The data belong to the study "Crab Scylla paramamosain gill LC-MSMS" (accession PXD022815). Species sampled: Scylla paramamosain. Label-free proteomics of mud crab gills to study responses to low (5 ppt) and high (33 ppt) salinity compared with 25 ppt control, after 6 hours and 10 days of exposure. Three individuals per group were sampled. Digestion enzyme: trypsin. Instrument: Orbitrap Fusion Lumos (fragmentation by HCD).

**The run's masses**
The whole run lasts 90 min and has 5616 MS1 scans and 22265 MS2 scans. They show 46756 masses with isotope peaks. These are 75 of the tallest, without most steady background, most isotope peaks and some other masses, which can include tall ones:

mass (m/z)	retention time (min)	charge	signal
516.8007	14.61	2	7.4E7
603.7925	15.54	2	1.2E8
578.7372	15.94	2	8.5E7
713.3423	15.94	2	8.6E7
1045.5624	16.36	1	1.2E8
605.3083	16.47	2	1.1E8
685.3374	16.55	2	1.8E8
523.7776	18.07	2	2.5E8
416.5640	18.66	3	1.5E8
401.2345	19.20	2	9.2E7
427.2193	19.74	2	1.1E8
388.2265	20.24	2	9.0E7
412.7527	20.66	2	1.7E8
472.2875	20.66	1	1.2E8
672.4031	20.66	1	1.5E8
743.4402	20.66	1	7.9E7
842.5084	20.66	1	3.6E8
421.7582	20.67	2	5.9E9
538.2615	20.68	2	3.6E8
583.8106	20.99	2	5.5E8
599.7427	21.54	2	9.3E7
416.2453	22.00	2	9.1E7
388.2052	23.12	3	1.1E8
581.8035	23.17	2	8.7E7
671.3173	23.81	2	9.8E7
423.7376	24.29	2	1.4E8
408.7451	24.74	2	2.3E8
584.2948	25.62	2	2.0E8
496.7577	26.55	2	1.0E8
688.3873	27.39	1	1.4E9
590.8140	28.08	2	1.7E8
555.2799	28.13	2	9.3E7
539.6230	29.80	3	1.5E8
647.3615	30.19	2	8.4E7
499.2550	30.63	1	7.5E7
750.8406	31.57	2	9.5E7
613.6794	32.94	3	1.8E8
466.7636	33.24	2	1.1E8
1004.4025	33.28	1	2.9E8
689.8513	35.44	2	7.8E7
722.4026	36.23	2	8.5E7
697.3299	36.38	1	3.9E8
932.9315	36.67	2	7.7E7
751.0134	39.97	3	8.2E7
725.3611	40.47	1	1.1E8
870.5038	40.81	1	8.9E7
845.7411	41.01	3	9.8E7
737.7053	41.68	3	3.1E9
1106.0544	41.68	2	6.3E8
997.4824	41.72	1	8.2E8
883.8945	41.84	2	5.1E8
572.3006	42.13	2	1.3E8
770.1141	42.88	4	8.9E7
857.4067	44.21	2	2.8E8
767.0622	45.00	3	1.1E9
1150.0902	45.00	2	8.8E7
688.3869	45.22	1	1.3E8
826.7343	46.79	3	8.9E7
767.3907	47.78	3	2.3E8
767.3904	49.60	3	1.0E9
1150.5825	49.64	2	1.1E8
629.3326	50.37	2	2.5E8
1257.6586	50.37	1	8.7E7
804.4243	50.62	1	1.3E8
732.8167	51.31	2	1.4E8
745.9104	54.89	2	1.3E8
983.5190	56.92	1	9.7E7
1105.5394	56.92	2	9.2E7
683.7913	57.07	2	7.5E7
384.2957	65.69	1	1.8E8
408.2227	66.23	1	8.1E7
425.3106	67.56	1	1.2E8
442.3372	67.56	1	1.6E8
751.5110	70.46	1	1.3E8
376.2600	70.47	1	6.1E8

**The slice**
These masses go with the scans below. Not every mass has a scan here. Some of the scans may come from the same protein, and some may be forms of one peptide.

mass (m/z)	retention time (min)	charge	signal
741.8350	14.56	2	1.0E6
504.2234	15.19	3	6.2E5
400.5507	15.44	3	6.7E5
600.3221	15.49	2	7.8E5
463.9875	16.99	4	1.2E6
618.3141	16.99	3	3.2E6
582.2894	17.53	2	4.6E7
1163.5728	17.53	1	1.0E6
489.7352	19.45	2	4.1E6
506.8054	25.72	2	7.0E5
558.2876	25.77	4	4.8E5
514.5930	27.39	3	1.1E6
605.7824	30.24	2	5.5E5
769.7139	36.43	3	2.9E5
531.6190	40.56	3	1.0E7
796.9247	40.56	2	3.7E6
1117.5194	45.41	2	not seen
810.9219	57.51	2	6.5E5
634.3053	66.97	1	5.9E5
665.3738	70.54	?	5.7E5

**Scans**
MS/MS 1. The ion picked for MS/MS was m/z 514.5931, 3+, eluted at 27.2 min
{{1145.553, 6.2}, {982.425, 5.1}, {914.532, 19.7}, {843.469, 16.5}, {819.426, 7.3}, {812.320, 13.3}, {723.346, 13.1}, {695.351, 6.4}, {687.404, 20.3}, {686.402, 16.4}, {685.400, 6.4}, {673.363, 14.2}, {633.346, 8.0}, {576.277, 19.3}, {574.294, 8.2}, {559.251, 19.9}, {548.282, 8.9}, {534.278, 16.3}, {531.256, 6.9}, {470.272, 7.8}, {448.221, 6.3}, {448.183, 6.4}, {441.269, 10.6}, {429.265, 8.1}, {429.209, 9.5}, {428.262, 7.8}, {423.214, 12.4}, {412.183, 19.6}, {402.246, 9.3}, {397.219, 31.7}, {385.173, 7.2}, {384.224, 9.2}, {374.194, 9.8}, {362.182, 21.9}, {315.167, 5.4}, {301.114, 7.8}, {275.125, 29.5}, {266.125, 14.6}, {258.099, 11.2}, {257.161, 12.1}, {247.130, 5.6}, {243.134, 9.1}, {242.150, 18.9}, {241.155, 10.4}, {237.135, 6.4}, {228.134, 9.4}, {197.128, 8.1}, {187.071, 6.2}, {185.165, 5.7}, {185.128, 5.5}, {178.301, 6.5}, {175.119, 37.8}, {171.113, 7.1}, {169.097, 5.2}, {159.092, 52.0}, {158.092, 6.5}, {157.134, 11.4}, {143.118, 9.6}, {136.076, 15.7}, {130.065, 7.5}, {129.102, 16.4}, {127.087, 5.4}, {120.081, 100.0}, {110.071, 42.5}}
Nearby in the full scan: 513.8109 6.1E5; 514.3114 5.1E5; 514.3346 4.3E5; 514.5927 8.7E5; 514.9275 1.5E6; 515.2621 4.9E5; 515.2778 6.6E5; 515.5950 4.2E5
Peptide candidates: none found

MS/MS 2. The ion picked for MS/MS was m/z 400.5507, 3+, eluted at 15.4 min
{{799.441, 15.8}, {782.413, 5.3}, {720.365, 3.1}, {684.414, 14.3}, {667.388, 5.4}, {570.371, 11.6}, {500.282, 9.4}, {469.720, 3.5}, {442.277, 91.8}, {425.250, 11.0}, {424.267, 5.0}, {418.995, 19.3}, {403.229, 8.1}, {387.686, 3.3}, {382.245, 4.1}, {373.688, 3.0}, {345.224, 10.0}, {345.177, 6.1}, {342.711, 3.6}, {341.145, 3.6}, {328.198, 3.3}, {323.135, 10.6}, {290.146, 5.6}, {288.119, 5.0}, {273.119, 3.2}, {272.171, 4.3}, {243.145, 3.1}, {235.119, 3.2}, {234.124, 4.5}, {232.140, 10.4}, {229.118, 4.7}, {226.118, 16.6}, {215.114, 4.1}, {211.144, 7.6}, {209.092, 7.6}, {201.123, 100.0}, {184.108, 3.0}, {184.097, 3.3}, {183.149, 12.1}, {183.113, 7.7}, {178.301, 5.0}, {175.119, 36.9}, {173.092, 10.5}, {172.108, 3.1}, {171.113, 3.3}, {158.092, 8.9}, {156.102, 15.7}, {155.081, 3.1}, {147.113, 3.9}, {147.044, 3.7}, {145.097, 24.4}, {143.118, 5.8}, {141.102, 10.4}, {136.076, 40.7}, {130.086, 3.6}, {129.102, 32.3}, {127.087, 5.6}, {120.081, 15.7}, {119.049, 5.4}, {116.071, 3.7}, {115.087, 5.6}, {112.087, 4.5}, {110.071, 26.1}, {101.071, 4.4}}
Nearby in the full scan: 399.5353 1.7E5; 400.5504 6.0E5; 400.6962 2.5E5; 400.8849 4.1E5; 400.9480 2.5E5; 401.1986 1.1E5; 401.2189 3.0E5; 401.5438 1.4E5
Peptide candidates:
  DITADNKPLGR	99%
Assigned peaks: 201.123 = a2, 442.277 = y4, 175.119 = y1, 145.097 = int(TA-CO), 799.441 = y7, 684.414 = y6, 183.149 = int(PL-CO), 570.371 = y5, 425.250 = y4-NH3, 173.092 = int(TA), 232.140 = y2, 345.224 = y3, 158.092 = y1-NH3, 211.144 = int(PL), 143.118 = int(LG-CO), 667.388 = y6-NH3, 782.413 = y7-NH3, 424.267 = y4-H2O, 288.119 = int(TAD), 229.118 = b2, 112.087 = R-NH3 immonium, 215.114 = y2-NH3, 342.711 = y6²⁺, 328.198 = y3-NH3, 171.113 = int(LG), 155.081 = int(TA-H2O), 243.145 = int(NK)

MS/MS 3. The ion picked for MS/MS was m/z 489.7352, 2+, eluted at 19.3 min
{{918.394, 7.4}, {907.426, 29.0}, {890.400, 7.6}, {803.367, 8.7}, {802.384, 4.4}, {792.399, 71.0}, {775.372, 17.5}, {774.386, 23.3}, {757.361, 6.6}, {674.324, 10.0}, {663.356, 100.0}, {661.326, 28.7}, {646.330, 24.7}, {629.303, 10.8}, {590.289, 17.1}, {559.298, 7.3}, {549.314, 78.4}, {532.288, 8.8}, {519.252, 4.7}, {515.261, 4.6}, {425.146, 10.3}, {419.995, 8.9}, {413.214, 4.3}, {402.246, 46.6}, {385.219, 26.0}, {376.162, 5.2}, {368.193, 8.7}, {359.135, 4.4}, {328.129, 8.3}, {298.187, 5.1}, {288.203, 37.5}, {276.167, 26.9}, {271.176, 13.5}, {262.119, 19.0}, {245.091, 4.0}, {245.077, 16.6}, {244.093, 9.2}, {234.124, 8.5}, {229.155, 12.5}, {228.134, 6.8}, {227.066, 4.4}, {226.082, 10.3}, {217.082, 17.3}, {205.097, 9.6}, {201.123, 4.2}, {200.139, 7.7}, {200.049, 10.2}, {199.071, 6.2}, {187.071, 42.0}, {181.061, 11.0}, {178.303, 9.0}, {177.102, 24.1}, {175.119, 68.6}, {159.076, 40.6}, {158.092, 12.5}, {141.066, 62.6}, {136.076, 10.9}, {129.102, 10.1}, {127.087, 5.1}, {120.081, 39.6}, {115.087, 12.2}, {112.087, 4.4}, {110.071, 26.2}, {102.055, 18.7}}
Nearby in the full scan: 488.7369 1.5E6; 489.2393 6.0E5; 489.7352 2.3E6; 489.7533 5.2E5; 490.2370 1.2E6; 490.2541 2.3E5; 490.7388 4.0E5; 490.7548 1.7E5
Peptide candidates:
  ADENFNLR	99%
Assigned peaks: 663.356 = y5, 549.314 = y4, 792.399 = y6, 175.119 = y1, 402.246 = y3, 187.071 = b2, 159.076 = a2, 120.081 = F immonium, 288.203 = y2, 907.426 = y7, 385.219 = y3-NH3, 646.330 = y5-NH3, 774.386 = y6-H2O, 262.119 = int(NF), 102.055 = E immonium, 775.372 = y6-NH3, 217.082 = int(DE-CO), 245.077 = int(DE), 271.176 = y2-NH3, 158.092 = y1-NH3, 226.082 = int(EN-H2O), 244.093 = int(EN), 532.288 = y4-NH3, 234.124 = int(NF-CO), 200.139 = int(NL-CO), 890.400 = y7-NH3, 228.134 = int(NL), 376.162 = int(NFN), 227.066 = int(DE-H2O), 112.087 = R-NH3 immonium

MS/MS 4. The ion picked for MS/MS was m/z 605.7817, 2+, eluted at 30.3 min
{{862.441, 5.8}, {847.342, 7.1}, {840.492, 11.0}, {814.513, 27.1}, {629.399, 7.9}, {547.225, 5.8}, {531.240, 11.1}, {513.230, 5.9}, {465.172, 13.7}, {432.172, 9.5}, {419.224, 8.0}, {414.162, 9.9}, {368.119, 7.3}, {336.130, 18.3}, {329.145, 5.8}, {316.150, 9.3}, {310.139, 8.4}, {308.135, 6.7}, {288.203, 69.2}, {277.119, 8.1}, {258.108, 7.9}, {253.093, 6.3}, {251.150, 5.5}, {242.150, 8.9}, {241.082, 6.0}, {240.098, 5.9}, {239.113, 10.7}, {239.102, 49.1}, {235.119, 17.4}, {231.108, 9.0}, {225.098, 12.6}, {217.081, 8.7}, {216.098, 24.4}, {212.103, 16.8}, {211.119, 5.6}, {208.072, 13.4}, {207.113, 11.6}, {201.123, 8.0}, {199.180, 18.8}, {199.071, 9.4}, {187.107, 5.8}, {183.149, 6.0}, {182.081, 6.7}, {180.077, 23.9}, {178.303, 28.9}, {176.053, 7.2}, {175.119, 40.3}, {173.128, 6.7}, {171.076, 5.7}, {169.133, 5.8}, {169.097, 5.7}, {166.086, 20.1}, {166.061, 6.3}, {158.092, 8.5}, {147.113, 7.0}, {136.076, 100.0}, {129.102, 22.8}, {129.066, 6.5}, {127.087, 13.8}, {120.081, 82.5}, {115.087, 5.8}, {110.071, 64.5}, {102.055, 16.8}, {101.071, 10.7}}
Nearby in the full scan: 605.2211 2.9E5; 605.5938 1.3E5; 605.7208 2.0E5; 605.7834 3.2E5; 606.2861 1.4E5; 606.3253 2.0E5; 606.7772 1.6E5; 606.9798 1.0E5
Peptide candidates: unknown

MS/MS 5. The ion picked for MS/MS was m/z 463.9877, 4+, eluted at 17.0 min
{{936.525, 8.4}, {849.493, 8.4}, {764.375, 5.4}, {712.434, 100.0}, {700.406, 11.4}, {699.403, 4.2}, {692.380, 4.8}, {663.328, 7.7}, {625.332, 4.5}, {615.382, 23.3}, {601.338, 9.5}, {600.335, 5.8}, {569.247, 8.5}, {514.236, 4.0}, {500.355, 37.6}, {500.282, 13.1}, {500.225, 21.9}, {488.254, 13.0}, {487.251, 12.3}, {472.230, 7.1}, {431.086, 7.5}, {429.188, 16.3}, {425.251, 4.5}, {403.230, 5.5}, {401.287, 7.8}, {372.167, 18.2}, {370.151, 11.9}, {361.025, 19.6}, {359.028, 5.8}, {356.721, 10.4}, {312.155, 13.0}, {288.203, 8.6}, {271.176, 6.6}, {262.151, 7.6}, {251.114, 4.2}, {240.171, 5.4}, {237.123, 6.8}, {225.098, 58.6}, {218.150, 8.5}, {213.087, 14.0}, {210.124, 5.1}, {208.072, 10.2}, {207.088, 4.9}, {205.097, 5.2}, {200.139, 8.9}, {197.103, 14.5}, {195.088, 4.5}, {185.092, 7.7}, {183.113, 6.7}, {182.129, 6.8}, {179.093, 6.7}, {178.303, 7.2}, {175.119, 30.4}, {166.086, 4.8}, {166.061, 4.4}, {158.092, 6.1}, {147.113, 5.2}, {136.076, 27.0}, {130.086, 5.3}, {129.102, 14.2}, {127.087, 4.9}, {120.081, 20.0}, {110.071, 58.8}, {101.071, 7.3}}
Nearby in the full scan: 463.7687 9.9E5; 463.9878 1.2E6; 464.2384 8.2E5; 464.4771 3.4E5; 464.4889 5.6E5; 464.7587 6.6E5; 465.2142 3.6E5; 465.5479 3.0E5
Peptide candidates:
  SHFGASQTTSHPDVIIR	99%
Assigned peaks: 712.434 = y6, 110.071 = H immonium, 225.098 = b2, 500.355 = y4, 175.119 = y1, 615.382 = y5, 500.225 = b5, 120.081 = F immonium, 372.167 = b3, 429.188 = b4, 197.103 = a2, 213.087 = int(PD), 312.155 = int(PDV), 356.721 = y6²⁺, 288.203 = y2, 569.247 = b6-H2O, 849.493 = y7, 936.525 = y8, 401.287 = y3, 185.092 = int(PD-CO), 101.071 = Q immonium, 472.230 = a5, 271.176 = y2-NH3, 158.092 = y1-NH3, 205.097 = int(FG), 207.088 = b2-H2O, 425.251 = y7²⁺, 625.332 = y11-NH3²⁺

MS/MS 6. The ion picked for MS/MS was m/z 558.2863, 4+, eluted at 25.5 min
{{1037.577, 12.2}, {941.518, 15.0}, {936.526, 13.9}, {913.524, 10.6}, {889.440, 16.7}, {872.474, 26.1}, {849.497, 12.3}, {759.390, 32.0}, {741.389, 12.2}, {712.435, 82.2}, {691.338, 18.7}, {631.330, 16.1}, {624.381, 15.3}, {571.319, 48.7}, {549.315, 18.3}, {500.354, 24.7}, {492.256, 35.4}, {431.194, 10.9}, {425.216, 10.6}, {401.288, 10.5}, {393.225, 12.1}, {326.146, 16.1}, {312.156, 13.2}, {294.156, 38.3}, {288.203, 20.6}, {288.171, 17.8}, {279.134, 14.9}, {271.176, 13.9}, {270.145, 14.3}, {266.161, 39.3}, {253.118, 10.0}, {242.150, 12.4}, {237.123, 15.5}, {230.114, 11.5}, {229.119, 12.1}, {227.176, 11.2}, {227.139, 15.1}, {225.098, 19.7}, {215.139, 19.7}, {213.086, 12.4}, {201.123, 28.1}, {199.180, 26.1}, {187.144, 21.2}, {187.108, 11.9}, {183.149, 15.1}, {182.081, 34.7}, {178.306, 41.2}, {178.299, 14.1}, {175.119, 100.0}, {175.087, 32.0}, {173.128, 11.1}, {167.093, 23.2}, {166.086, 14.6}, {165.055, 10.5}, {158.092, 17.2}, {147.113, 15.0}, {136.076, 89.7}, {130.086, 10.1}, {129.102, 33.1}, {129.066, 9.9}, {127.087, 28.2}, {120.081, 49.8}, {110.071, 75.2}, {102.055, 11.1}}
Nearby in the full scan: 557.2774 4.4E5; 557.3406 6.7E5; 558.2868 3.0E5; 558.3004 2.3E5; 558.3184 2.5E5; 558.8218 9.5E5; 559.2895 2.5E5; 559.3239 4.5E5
Relative to scan 5, this peptide measures about 377.19 Da heavier. Shared peaks include that scan's y1, y2, y3, y4, y6, y7 and y8.
Peptide candidates:
  ITYSHFGASQTTSHPDVIIR	99%
Assigned peaks: 175.119 = y1, 136.076 = Y immonium, 712.435 = y6, 110.071 = H immonium, 120.081 = F immonium, 500.354 = y4, 187.144 = a2, 288.203 = y2, 215.139 = b2, 158.092 = y1-NH3, 326.146 = int(TSH), 936.526 = y8, 271.176 = y2-NH3, 312.156 = int(PDV), 849.497 = y7, 741.389 = y14²⁺, 1037.577 = y9, 401.288 = y3

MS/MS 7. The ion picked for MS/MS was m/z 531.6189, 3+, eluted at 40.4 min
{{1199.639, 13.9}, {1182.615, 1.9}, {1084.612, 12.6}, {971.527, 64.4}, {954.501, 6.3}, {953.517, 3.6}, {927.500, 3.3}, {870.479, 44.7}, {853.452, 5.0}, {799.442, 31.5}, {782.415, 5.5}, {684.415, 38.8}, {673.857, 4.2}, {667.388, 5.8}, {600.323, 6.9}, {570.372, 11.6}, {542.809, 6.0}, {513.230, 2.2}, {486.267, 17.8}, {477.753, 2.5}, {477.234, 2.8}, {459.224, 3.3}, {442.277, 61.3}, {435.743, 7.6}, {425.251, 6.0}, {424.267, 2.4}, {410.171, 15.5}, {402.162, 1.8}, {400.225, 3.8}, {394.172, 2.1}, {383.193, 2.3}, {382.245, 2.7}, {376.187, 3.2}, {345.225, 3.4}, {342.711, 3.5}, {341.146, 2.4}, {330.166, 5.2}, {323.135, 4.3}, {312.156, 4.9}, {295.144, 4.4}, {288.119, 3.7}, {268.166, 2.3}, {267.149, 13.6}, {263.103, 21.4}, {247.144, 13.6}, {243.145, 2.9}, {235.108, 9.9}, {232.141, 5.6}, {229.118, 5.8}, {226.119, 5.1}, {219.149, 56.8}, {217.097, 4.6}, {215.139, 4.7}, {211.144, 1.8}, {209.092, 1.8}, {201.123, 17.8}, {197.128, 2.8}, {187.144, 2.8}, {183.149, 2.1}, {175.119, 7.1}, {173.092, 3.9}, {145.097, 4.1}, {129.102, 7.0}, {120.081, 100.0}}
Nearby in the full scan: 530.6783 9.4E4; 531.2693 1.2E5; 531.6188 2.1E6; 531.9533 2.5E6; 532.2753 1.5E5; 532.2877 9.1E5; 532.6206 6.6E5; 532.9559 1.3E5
Relative to scan 2, this peptide measures about 393.20 Da heavier. Shared peaks include scan 2's y1, y2, y3, y4, y5, y6, y6²⁺ and y7.
Peptide candidates:
  VFFDITADNKPLGR	99%
Assigned peaks: 120.081 = F immonium, 971.527 = y9, 442.277 = y4, 219.149 = a2, 870.479 = y8, 684.415 = y6, 799.442 = y7, 263.103 = int(FD), 486.267 = y9²⁺, 201.123 = int(DI-CO), 410.171 = int(FFD), 1199.639 = y11, 267.149 = int(FF-CO), 247.144 = b2, 1084.612 = y10, 570.372 = y5, 235.108 = int(FD-CO), 435.743 = y8²⁺, 175.119 = y1, 600.323 = y11²⁺, 954.501 = y9-NH3, 425.251 = y4-NH3, 542.809 = y10²⁺, 229.118 = int(DI), 667.388 = y6-NH3, 232.141 = y2, 782.415 = y7-NH3, 330.166 = int(DIT), 853.452 = y8-NH3, 312.156 = int(DIT-H2O), 215.139 = int(IT), 295.144 = int(FF), 673.857 = y12²⁺, 145.097 = int(TA-CO), 173.092 = int(TA), 400.225 = y7²⁺, 288.119 = int(TAD), 953.517 = y9-H2O, 342.711 = y6²⁺, 345.225 = y3, 376.187 = int(FDI), 243.145 = int(NK), 187.144 = int(IT-CO), 477.234 = int(FDIT), 197.128 = int(IT-H2O), 477.753 = y9-NH3²⁺, 424.267 = y4-H2O, 268.166 = int(PLG), 183.149 = int(PL-CO), 1182.615 = y11-NH3, 402.162 = int(TADN), 211.144 = int(PL)

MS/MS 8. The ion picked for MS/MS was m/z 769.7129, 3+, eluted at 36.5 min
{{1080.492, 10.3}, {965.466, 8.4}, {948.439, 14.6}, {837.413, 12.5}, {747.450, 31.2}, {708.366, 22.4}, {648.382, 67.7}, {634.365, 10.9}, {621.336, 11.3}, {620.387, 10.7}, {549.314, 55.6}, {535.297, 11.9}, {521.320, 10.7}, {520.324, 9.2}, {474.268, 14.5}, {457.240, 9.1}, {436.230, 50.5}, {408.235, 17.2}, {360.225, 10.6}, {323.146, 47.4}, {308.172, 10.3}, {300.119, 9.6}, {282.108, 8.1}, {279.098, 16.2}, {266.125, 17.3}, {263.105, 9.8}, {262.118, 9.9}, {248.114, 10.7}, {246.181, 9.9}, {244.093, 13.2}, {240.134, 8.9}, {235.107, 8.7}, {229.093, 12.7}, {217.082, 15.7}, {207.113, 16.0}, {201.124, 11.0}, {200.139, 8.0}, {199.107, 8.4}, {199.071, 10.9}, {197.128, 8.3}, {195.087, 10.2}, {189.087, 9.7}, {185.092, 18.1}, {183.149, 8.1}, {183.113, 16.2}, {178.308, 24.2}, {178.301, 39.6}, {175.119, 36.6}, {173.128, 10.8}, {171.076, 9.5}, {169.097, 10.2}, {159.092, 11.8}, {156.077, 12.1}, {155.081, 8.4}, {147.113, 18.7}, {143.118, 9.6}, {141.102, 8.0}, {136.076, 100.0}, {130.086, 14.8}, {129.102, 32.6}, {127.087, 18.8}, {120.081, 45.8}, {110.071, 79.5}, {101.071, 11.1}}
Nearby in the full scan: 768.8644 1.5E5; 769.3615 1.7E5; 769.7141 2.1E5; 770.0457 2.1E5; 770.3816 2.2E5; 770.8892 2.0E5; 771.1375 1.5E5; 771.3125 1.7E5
Peptide candidates:
  GAHGIIVVYDTTDQESFNNVK	99%
Assigned peaks: 136.076 = Y immonium, 110.071 = H immonium, 648.382 = b7, 549.314 = b6, 436.230 = b5, 323.146 = b4, 120.081 = F immonium, 129.102 = y1-H2O, 747.450 = b8, 708.366 = y6, 147.113 = y1, 266.125 = b3, 408.235 = a5, 279.098 = int(YD), 207.113 = int(SF-CO), 217.082 = int(DT), 130.086 = y1-NH3, 948.439 = y8-NH3, 474.268 = y4, 244.093 = int(DQ), 229.093 = int(NN), 837.413 = y7, 621.336 = y5, 101.071 = a2, 199.071 = int(DT-H2O), 248.114 = b3-H2O, 521.320 = a6, 620.387 = a7, 360.225 = y3, 308.172 = int(HGI), 1080.492 = y9, 195.087 = int(HG), 246.181 = y2, 262.118 = int(FN), 189.087 = int(DT-CO), 457.240 = y4-NH3, 235.107 = int(SF), 965.466 = y8

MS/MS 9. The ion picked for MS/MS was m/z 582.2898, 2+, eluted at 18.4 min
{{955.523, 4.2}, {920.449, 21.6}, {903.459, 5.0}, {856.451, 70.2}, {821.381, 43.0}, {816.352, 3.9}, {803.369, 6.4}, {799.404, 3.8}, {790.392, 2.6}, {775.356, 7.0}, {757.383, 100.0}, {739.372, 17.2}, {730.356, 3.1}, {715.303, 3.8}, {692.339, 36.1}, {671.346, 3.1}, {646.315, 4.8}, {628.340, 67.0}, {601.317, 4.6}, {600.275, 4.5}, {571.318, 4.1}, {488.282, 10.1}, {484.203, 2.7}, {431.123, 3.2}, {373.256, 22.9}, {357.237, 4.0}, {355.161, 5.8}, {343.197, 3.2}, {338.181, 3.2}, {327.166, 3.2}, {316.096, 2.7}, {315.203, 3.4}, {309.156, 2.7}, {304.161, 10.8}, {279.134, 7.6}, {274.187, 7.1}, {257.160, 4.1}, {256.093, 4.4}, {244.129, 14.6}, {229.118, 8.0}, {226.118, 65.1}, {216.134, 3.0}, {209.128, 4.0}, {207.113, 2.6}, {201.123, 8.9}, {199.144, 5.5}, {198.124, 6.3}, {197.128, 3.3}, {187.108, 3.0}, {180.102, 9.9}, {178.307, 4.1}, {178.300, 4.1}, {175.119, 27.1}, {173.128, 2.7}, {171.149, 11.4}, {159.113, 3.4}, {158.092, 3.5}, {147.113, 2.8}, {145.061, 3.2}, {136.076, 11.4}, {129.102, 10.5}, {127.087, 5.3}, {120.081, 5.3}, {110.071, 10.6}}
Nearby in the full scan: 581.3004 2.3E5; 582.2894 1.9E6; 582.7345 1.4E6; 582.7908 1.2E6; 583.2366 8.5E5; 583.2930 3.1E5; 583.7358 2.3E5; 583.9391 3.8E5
Peptide candidates:
  GSVVEGM[+15.9949]DVVR	99%
Assigned peaks: 757.383 = y7-CH4SO, 856.451 = y8-CH4SO, 628.340 = y6-CH4SO, 226.118 = b3-H2O, 821.381 = y7, 692.339 = y6, 175.119 = y1, 373.256 = y3, 920.449 = y8, 244.129 = b3, 488.282 = y4, 274.187 = y2, 803.369 = y7-H2O, 955.523 = y9-CH4SO, 571.318 = y5-CH4SO, 257.160 = y2-NH3, 158.092 = y1-NH3, 315.203 = a4, 343.197 = b4, 145.061 = b2, 216.134 = a3, 309.156 = y5-H2O²⁺

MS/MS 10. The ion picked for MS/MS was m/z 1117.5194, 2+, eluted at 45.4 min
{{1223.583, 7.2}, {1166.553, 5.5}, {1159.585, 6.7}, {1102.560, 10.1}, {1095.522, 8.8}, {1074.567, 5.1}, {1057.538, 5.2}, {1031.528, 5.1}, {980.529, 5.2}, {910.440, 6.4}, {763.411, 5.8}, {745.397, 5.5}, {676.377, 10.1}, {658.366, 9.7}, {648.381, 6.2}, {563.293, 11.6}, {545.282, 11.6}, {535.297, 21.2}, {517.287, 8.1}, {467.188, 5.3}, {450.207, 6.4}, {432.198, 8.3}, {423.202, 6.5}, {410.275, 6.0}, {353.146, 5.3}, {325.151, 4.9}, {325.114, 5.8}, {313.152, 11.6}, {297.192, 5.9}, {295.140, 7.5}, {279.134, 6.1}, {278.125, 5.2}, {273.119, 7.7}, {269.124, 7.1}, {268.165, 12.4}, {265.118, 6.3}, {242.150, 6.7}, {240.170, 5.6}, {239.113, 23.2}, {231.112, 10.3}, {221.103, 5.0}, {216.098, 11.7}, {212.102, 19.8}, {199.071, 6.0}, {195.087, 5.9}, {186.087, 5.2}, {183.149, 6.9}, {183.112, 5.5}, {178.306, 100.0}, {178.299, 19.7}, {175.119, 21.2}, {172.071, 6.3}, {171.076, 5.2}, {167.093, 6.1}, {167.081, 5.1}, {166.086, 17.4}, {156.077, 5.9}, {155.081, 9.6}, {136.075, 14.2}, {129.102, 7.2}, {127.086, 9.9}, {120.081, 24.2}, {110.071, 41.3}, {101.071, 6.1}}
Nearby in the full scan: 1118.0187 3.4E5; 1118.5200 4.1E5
Peptide candidates:
  HTGPGILSM[+15.9949]ANAGPNTNGSQFF	85%
  HTGPGLLSM[+15.9949]ANAGPNTNGSQFF	15%
Leucine and isoleucine cannot be told apart here.
Assigned peaks, assuming the first: 110.071 = H immonium, 120.081 = F immonium, 239.113 = b2, 535.297 = a6, 212.102 = int(GPG), 166.086 = y1, 268.165 = int(PGI), 313.152 = y2, 545.282 = b6-H2O, 563.293 = b6, 1102.560 = b12-CH4SO, 676.377 = b7, 658.366 = b7-H2O, 1095.522 = b11, 432.198 = b5-H2O, 273.119 = int(TNG), 1223.583 = b13, 269.124 = int(GPN), 1159.585 = b13-CH4SO, 423.202 = y3-H2O, 450.207 = b5, 910.440 = b9, 648.381 = a7, 101.071 = Q immonium, 763.411 = b8, 1166.553 = b12, 745.397 = b8-H2O, 278.125 = b3-H2O, 1031.528 = b11-CH4SO, 221.103 = b2-H2O

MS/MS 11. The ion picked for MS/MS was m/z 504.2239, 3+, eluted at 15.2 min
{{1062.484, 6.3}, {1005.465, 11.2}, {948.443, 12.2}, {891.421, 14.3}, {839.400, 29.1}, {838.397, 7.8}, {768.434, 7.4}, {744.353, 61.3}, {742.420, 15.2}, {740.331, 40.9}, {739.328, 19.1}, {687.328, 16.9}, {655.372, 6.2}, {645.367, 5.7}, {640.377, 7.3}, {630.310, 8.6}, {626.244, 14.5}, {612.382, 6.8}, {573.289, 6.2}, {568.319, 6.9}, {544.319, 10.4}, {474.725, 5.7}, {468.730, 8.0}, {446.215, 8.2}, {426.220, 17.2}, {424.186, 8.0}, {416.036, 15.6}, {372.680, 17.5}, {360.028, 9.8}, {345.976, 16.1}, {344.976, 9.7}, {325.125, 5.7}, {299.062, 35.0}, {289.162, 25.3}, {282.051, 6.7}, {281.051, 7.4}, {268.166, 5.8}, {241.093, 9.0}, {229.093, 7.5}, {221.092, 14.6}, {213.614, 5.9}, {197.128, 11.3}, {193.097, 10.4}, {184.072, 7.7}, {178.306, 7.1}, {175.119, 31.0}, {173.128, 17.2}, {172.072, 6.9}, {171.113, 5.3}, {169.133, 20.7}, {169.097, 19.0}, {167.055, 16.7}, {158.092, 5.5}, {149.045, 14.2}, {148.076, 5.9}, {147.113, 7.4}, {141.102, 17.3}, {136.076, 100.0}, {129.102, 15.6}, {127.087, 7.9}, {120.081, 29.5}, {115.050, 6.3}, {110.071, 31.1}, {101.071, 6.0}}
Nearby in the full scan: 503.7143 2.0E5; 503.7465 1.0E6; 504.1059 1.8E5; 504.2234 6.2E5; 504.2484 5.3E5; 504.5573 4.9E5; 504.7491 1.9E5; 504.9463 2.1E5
Peptide candidates:
  YGGGGGGGGFGGGFHGGR	99%
Assigned peaks: 136.076 = Y immonium, 744.353 = y8, 110.071 = H immonium, 175.119 = y1, 120.081 = F immonium, 289.162 = y3, 372.680 = y8²⁺, 426.220 = y4, 687.328 = y7, 221.092 = b2, 891.421 = y9, 948.443 = y10, 1005.465 = y11, 193.097 = a2, 630.310 = y6, 446.215 = y9²⁺, 229.093 = int(GGGG), 172.072 = int(GGG), 1062.484 = y12, 115.050 = int(GG), 573.289 = y5, 213.614 = y4²⁺, 474.725 = y10²⁺, 158.092 = y1-NH3

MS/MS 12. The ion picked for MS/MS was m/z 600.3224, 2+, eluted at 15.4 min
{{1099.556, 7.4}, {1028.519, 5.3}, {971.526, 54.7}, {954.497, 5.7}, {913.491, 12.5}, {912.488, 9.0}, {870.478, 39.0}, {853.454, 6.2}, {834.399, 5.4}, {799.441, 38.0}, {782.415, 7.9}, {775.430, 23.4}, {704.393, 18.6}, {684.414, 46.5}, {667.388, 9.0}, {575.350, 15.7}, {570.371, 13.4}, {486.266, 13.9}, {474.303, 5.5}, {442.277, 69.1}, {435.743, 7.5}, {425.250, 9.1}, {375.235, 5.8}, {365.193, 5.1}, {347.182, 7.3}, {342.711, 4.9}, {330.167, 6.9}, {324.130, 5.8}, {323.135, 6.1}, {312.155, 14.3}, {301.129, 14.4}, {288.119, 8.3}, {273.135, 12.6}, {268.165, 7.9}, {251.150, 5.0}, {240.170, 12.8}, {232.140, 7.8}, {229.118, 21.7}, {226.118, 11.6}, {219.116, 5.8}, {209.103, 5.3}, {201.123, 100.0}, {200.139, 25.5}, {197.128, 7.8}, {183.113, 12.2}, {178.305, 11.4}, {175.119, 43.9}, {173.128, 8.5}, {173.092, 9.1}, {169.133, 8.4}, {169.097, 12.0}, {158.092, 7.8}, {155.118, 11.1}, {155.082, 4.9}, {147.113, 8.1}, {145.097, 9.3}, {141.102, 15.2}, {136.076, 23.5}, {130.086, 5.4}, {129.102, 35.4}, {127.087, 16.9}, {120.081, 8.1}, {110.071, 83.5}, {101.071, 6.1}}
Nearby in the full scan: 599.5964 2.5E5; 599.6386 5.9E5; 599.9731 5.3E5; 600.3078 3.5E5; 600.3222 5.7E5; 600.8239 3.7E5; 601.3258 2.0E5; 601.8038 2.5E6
Same neutral mass as scan 2, in a different charge state and at about the same time. Shared peaks include scan 2's b2, y1, y2, y4, y5, y6, y6²⁺ and y7.
Peptide candidates:
  DITADNKPLGR	99%
Assigned peaks: 201.123 = a2, 442.277 = y4, 971.526 = y9, 684.414 = y6, 175.119 = y1, 870.478 = y8, 799.441 = y7, 229.118 = b2, 312.155 = b3-H2O, 486.266 = y9²⁺, 570.371 = y5, 145.097 = int(TA-CO), 425.250 = y4-NH3, 173.092 = int(TA), 667.388 = y6-NH3, 288.119 = int(TAD), 782.415 = y7-NH3, 268.165 = int(PLG), 232.140 = y2, 158.092 = y1-NH3, 435.743 = y8²⁺, 330.167 = b3, 853.454 = y8-NH3, 954.497 = y9-NH3, 155.082 = int(TA-H2O), 342.711 = y6²⁺

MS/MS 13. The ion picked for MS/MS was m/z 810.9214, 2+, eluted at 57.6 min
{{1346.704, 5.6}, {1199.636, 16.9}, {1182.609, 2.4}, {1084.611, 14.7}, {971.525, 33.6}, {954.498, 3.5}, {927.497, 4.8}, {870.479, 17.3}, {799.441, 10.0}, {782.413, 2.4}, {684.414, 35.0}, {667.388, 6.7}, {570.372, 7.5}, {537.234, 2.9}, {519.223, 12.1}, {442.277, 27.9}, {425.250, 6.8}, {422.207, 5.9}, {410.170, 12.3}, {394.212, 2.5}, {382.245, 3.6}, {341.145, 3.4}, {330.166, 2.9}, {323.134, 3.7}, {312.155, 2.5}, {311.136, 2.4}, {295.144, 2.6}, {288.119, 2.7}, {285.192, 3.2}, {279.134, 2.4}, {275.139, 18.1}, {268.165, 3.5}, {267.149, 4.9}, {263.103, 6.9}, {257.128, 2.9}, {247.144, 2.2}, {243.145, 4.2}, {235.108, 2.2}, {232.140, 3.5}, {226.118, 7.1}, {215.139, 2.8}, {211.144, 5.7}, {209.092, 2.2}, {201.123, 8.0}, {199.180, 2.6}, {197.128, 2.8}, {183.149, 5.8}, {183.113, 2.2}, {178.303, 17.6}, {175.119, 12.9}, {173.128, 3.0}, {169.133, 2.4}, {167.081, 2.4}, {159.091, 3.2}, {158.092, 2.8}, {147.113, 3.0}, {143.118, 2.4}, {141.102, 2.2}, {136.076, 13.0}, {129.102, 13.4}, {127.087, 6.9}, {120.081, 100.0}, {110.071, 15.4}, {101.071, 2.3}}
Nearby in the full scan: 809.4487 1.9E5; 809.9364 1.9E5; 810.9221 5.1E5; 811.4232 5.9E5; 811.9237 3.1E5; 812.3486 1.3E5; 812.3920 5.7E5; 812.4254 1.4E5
Relative to scan 7, the neutral mass is about 27.99 Da heavier. Shared peaks include that scan's y4, y5, y6, y7, y8, y9, y10 and y11. Moved by the same mass: scan 7's b2 to 275.139.
Peptide candidates:
  [+27.9949]-VFFDITADNKPLGR	85%
Assigned peaks: 120.081 = F immonium, 684.414 = y6, 971.525 = y9, 442.277 = y4, 275.139 = b2, 870.479 = y8, 1199.636 = y11, 1084.611 = y10, 175.119 = y1, 410.170 = int(FFD), 519.223 = b4-H2O, 799.441 = y7, 570.372 = y5, 263.103 = int(FD), 425.250 = y4-NH3, 667.388 = y6-NH3, 422.207 = b3, 183.149 = int(PL-CO), 211.144 = int(PL), 1346.704 = y12, 267.149 = int(FF-CO), 243.145 = int(NK), 954.498 = y9-NH3, 268.165 = int(PLG), 232.140 = y2, 257.128 = b2-H2O, 330.166 = int(DIT), 537.234 = b4, 158.092 = y1-NH3, 197.128 = int(IT-H2O), 215.139 = int(IT), 288.119 = int(TAD), 295.144 = int(FF), 312.155 = int(DIT-H2O), 394.212 = a3, 782.413 = y7-NH3, 1182.609 = y11-NH3, 247.144 = a2, 235.108 = int(FD-CO)

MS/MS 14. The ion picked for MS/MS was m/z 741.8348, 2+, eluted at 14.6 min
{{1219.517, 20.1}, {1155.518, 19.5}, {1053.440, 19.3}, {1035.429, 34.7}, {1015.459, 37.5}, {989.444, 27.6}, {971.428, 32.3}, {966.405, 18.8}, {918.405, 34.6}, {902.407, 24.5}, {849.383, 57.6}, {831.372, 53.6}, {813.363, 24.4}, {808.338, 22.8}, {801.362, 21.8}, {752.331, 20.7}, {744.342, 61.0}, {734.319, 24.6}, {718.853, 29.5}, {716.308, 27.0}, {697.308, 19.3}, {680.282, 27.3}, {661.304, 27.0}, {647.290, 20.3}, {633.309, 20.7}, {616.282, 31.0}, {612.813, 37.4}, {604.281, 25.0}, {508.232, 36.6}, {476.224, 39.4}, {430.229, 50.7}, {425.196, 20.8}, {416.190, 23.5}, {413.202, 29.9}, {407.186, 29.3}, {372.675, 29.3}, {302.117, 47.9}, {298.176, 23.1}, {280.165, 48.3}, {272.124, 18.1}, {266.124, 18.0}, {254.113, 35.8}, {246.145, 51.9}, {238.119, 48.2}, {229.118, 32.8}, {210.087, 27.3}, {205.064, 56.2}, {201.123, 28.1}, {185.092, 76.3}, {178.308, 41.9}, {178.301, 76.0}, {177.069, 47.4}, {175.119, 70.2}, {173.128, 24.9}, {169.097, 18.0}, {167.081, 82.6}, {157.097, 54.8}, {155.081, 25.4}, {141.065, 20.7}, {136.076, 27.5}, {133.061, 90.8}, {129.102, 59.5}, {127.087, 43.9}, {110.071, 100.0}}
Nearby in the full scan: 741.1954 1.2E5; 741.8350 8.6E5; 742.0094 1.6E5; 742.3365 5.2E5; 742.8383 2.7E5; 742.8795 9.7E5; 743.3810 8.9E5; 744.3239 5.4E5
Peptide candidates:
  M[+15.9949]GPPSGHQGTSPSLN	99%
Assigned peaks: 110.071 = H immonium, 133.061 = y1, 744.342 = b8-CH4SO, 205.064 = b2, 246.145 = y2, 430.229 = y4, 280.165 = int(PSL-H2O), 238.119 = b3-CH4SO, 302.117 = b3, 177.069 = a2, 476.224 = int(PPSGH), 254.113 = int(SPS-H2O), 1035.429 = b11-H2O, 229.118 = y2-NH3, 616.282 = b7-CH4SO, 413.202 = y4-NH3, 989.444 = b11-CH4SO, 680.282 = b7, 604.281 = int(PPSGHQ), 902.407 = b10-CH4SO, 298.176 = int(PSL), 808.338 = b8, 801.362 = b9-CH4SO, 141.065 = b2-CH4SO, 1219.517 = b13-H2O, 1053.440 = b11, 966.405 = b10, 272.124 = int(SPS)

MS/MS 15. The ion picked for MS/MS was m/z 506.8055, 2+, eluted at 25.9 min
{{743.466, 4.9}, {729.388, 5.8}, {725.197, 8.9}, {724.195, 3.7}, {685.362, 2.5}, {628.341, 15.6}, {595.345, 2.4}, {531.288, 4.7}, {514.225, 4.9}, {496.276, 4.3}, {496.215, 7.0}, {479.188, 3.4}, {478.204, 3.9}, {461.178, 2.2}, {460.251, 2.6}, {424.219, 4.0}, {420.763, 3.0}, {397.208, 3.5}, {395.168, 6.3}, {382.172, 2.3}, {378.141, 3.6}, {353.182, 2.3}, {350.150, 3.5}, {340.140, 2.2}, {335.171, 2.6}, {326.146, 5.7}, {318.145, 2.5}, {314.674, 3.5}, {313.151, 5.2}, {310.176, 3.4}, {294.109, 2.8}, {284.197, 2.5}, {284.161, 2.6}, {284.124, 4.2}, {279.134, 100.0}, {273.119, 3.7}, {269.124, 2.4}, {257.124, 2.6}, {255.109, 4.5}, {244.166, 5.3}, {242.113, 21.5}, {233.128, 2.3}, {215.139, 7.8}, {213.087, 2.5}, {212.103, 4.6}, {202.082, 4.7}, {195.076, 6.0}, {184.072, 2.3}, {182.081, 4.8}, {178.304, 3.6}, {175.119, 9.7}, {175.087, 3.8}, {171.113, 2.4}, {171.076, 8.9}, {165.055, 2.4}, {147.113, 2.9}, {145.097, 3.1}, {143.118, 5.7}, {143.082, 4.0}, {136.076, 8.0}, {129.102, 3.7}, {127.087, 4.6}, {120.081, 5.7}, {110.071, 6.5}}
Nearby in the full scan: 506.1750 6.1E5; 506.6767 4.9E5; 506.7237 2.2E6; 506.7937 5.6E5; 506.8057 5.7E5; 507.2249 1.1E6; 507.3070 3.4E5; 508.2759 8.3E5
Peptide candidates:
  ATPDAIVVVK	45%
Assigned peaks: 743.466 = y7, 129.102 = y1-H2O, 145.097 = a2, 420.763 = y8²⁺, 147.113 = y1

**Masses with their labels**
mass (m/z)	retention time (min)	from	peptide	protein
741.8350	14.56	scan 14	M[+15.9949]GPPSGHQGTSPSLN	Ras-related protein Rab-1A (A0AAW0TTV4)
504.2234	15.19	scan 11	YGGGGGGGGFGGGFHGGR	Uncharacterized protein (A0AAW0U7Y3)
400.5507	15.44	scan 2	DITADNKPLGR	Peptidyl-prolyl cis-trans isomerase (J7K1F3)
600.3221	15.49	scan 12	DITADNKPLGR	Peptidyl-prolyl cis-trans isomerase (J7K1F3)
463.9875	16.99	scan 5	SHFGASQTTSHPDVIIR	Basement membrane-specific heparan sulfate proteoglycan core protein-like (A0AAW0UHW4)
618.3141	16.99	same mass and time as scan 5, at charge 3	SHFGASQTTSHPDVIIR	Basement membrane-specific heparan sulfate proteoglycan core protein-like (A0AAW0UHW4)
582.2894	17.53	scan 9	GSVVEGM[+15.9949]DVVR	Peptidyl-prolyl cis-trans isomerase (J7K1F3)
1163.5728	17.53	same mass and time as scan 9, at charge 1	GSVVEGM[+15.9949]DVVR	Peptidyl-prolyl cis-trans isomerase (J7K1F3)
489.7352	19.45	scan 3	ADENFNLR	Peptidyl-prolyl cis-trans isomerase (J7K1F3)
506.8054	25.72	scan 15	ATPDAIVVVK (only a guess)	Basement membrane-specific heparan sulfate proteoglycan core protein-like (A0AAW0UHW4), if the peptide is right
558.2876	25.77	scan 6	ITYSHFGASQTTSHPDVIIR	Basement membrane-specific heparan sulfate proteoglycan core protein-like (A0AAW0UHW4)
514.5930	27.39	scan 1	unknown	-
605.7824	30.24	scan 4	unknown	-
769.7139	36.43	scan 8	GAHGIIVVYDTTDQESFNNVK	Ras-related protein Rab-1A (A0AAW0TTV4)
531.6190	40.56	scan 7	VFFDITADNKPLGR	Peptidyl-prolyl cis-trans isomerase (J7K1F3)
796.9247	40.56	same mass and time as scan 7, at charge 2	VFFDITADNKPLGR	Peptidyl-prolyl cis-trans isomerase (J7K1F3)
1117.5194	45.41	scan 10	HTGPGILSM[+15.9949]ANAGPNTNGSQFF	Peptidyl-prolyl cis-trans isomerase (J7K1F3)
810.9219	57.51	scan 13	[+27.9949]-VFFDITADNKPLGR	Peptidyl-prolyl cis-trans isomerase (J7K1F3)
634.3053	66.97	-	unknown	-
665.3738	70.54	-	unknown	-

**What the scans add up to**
- Scans 2, 3, 7, 9, 10, 12 and 13: 5 peptides of Peptidyl-prolyl cis-trans isomerase (J7K1F3). These scans cover residues 6-19, 84-113 and 130-140 of its 164 residues.
- Scans 5 and 6: 2 peptides of Basement membrane-specific heparan sulfate proteoglycan core protein-like (O3P69_003489, A0AAW0UHW4). These scans cover residues 2194-2213 of its 2412 residues. Scan 15 may belong here too.
- Scans 8 and 14: 2 peptides of Ras-related protein Rab-1A (O3P69_010286, A0AAW0TTV4). These scans cover residues 83-103 and 176-190 of its 206 residues.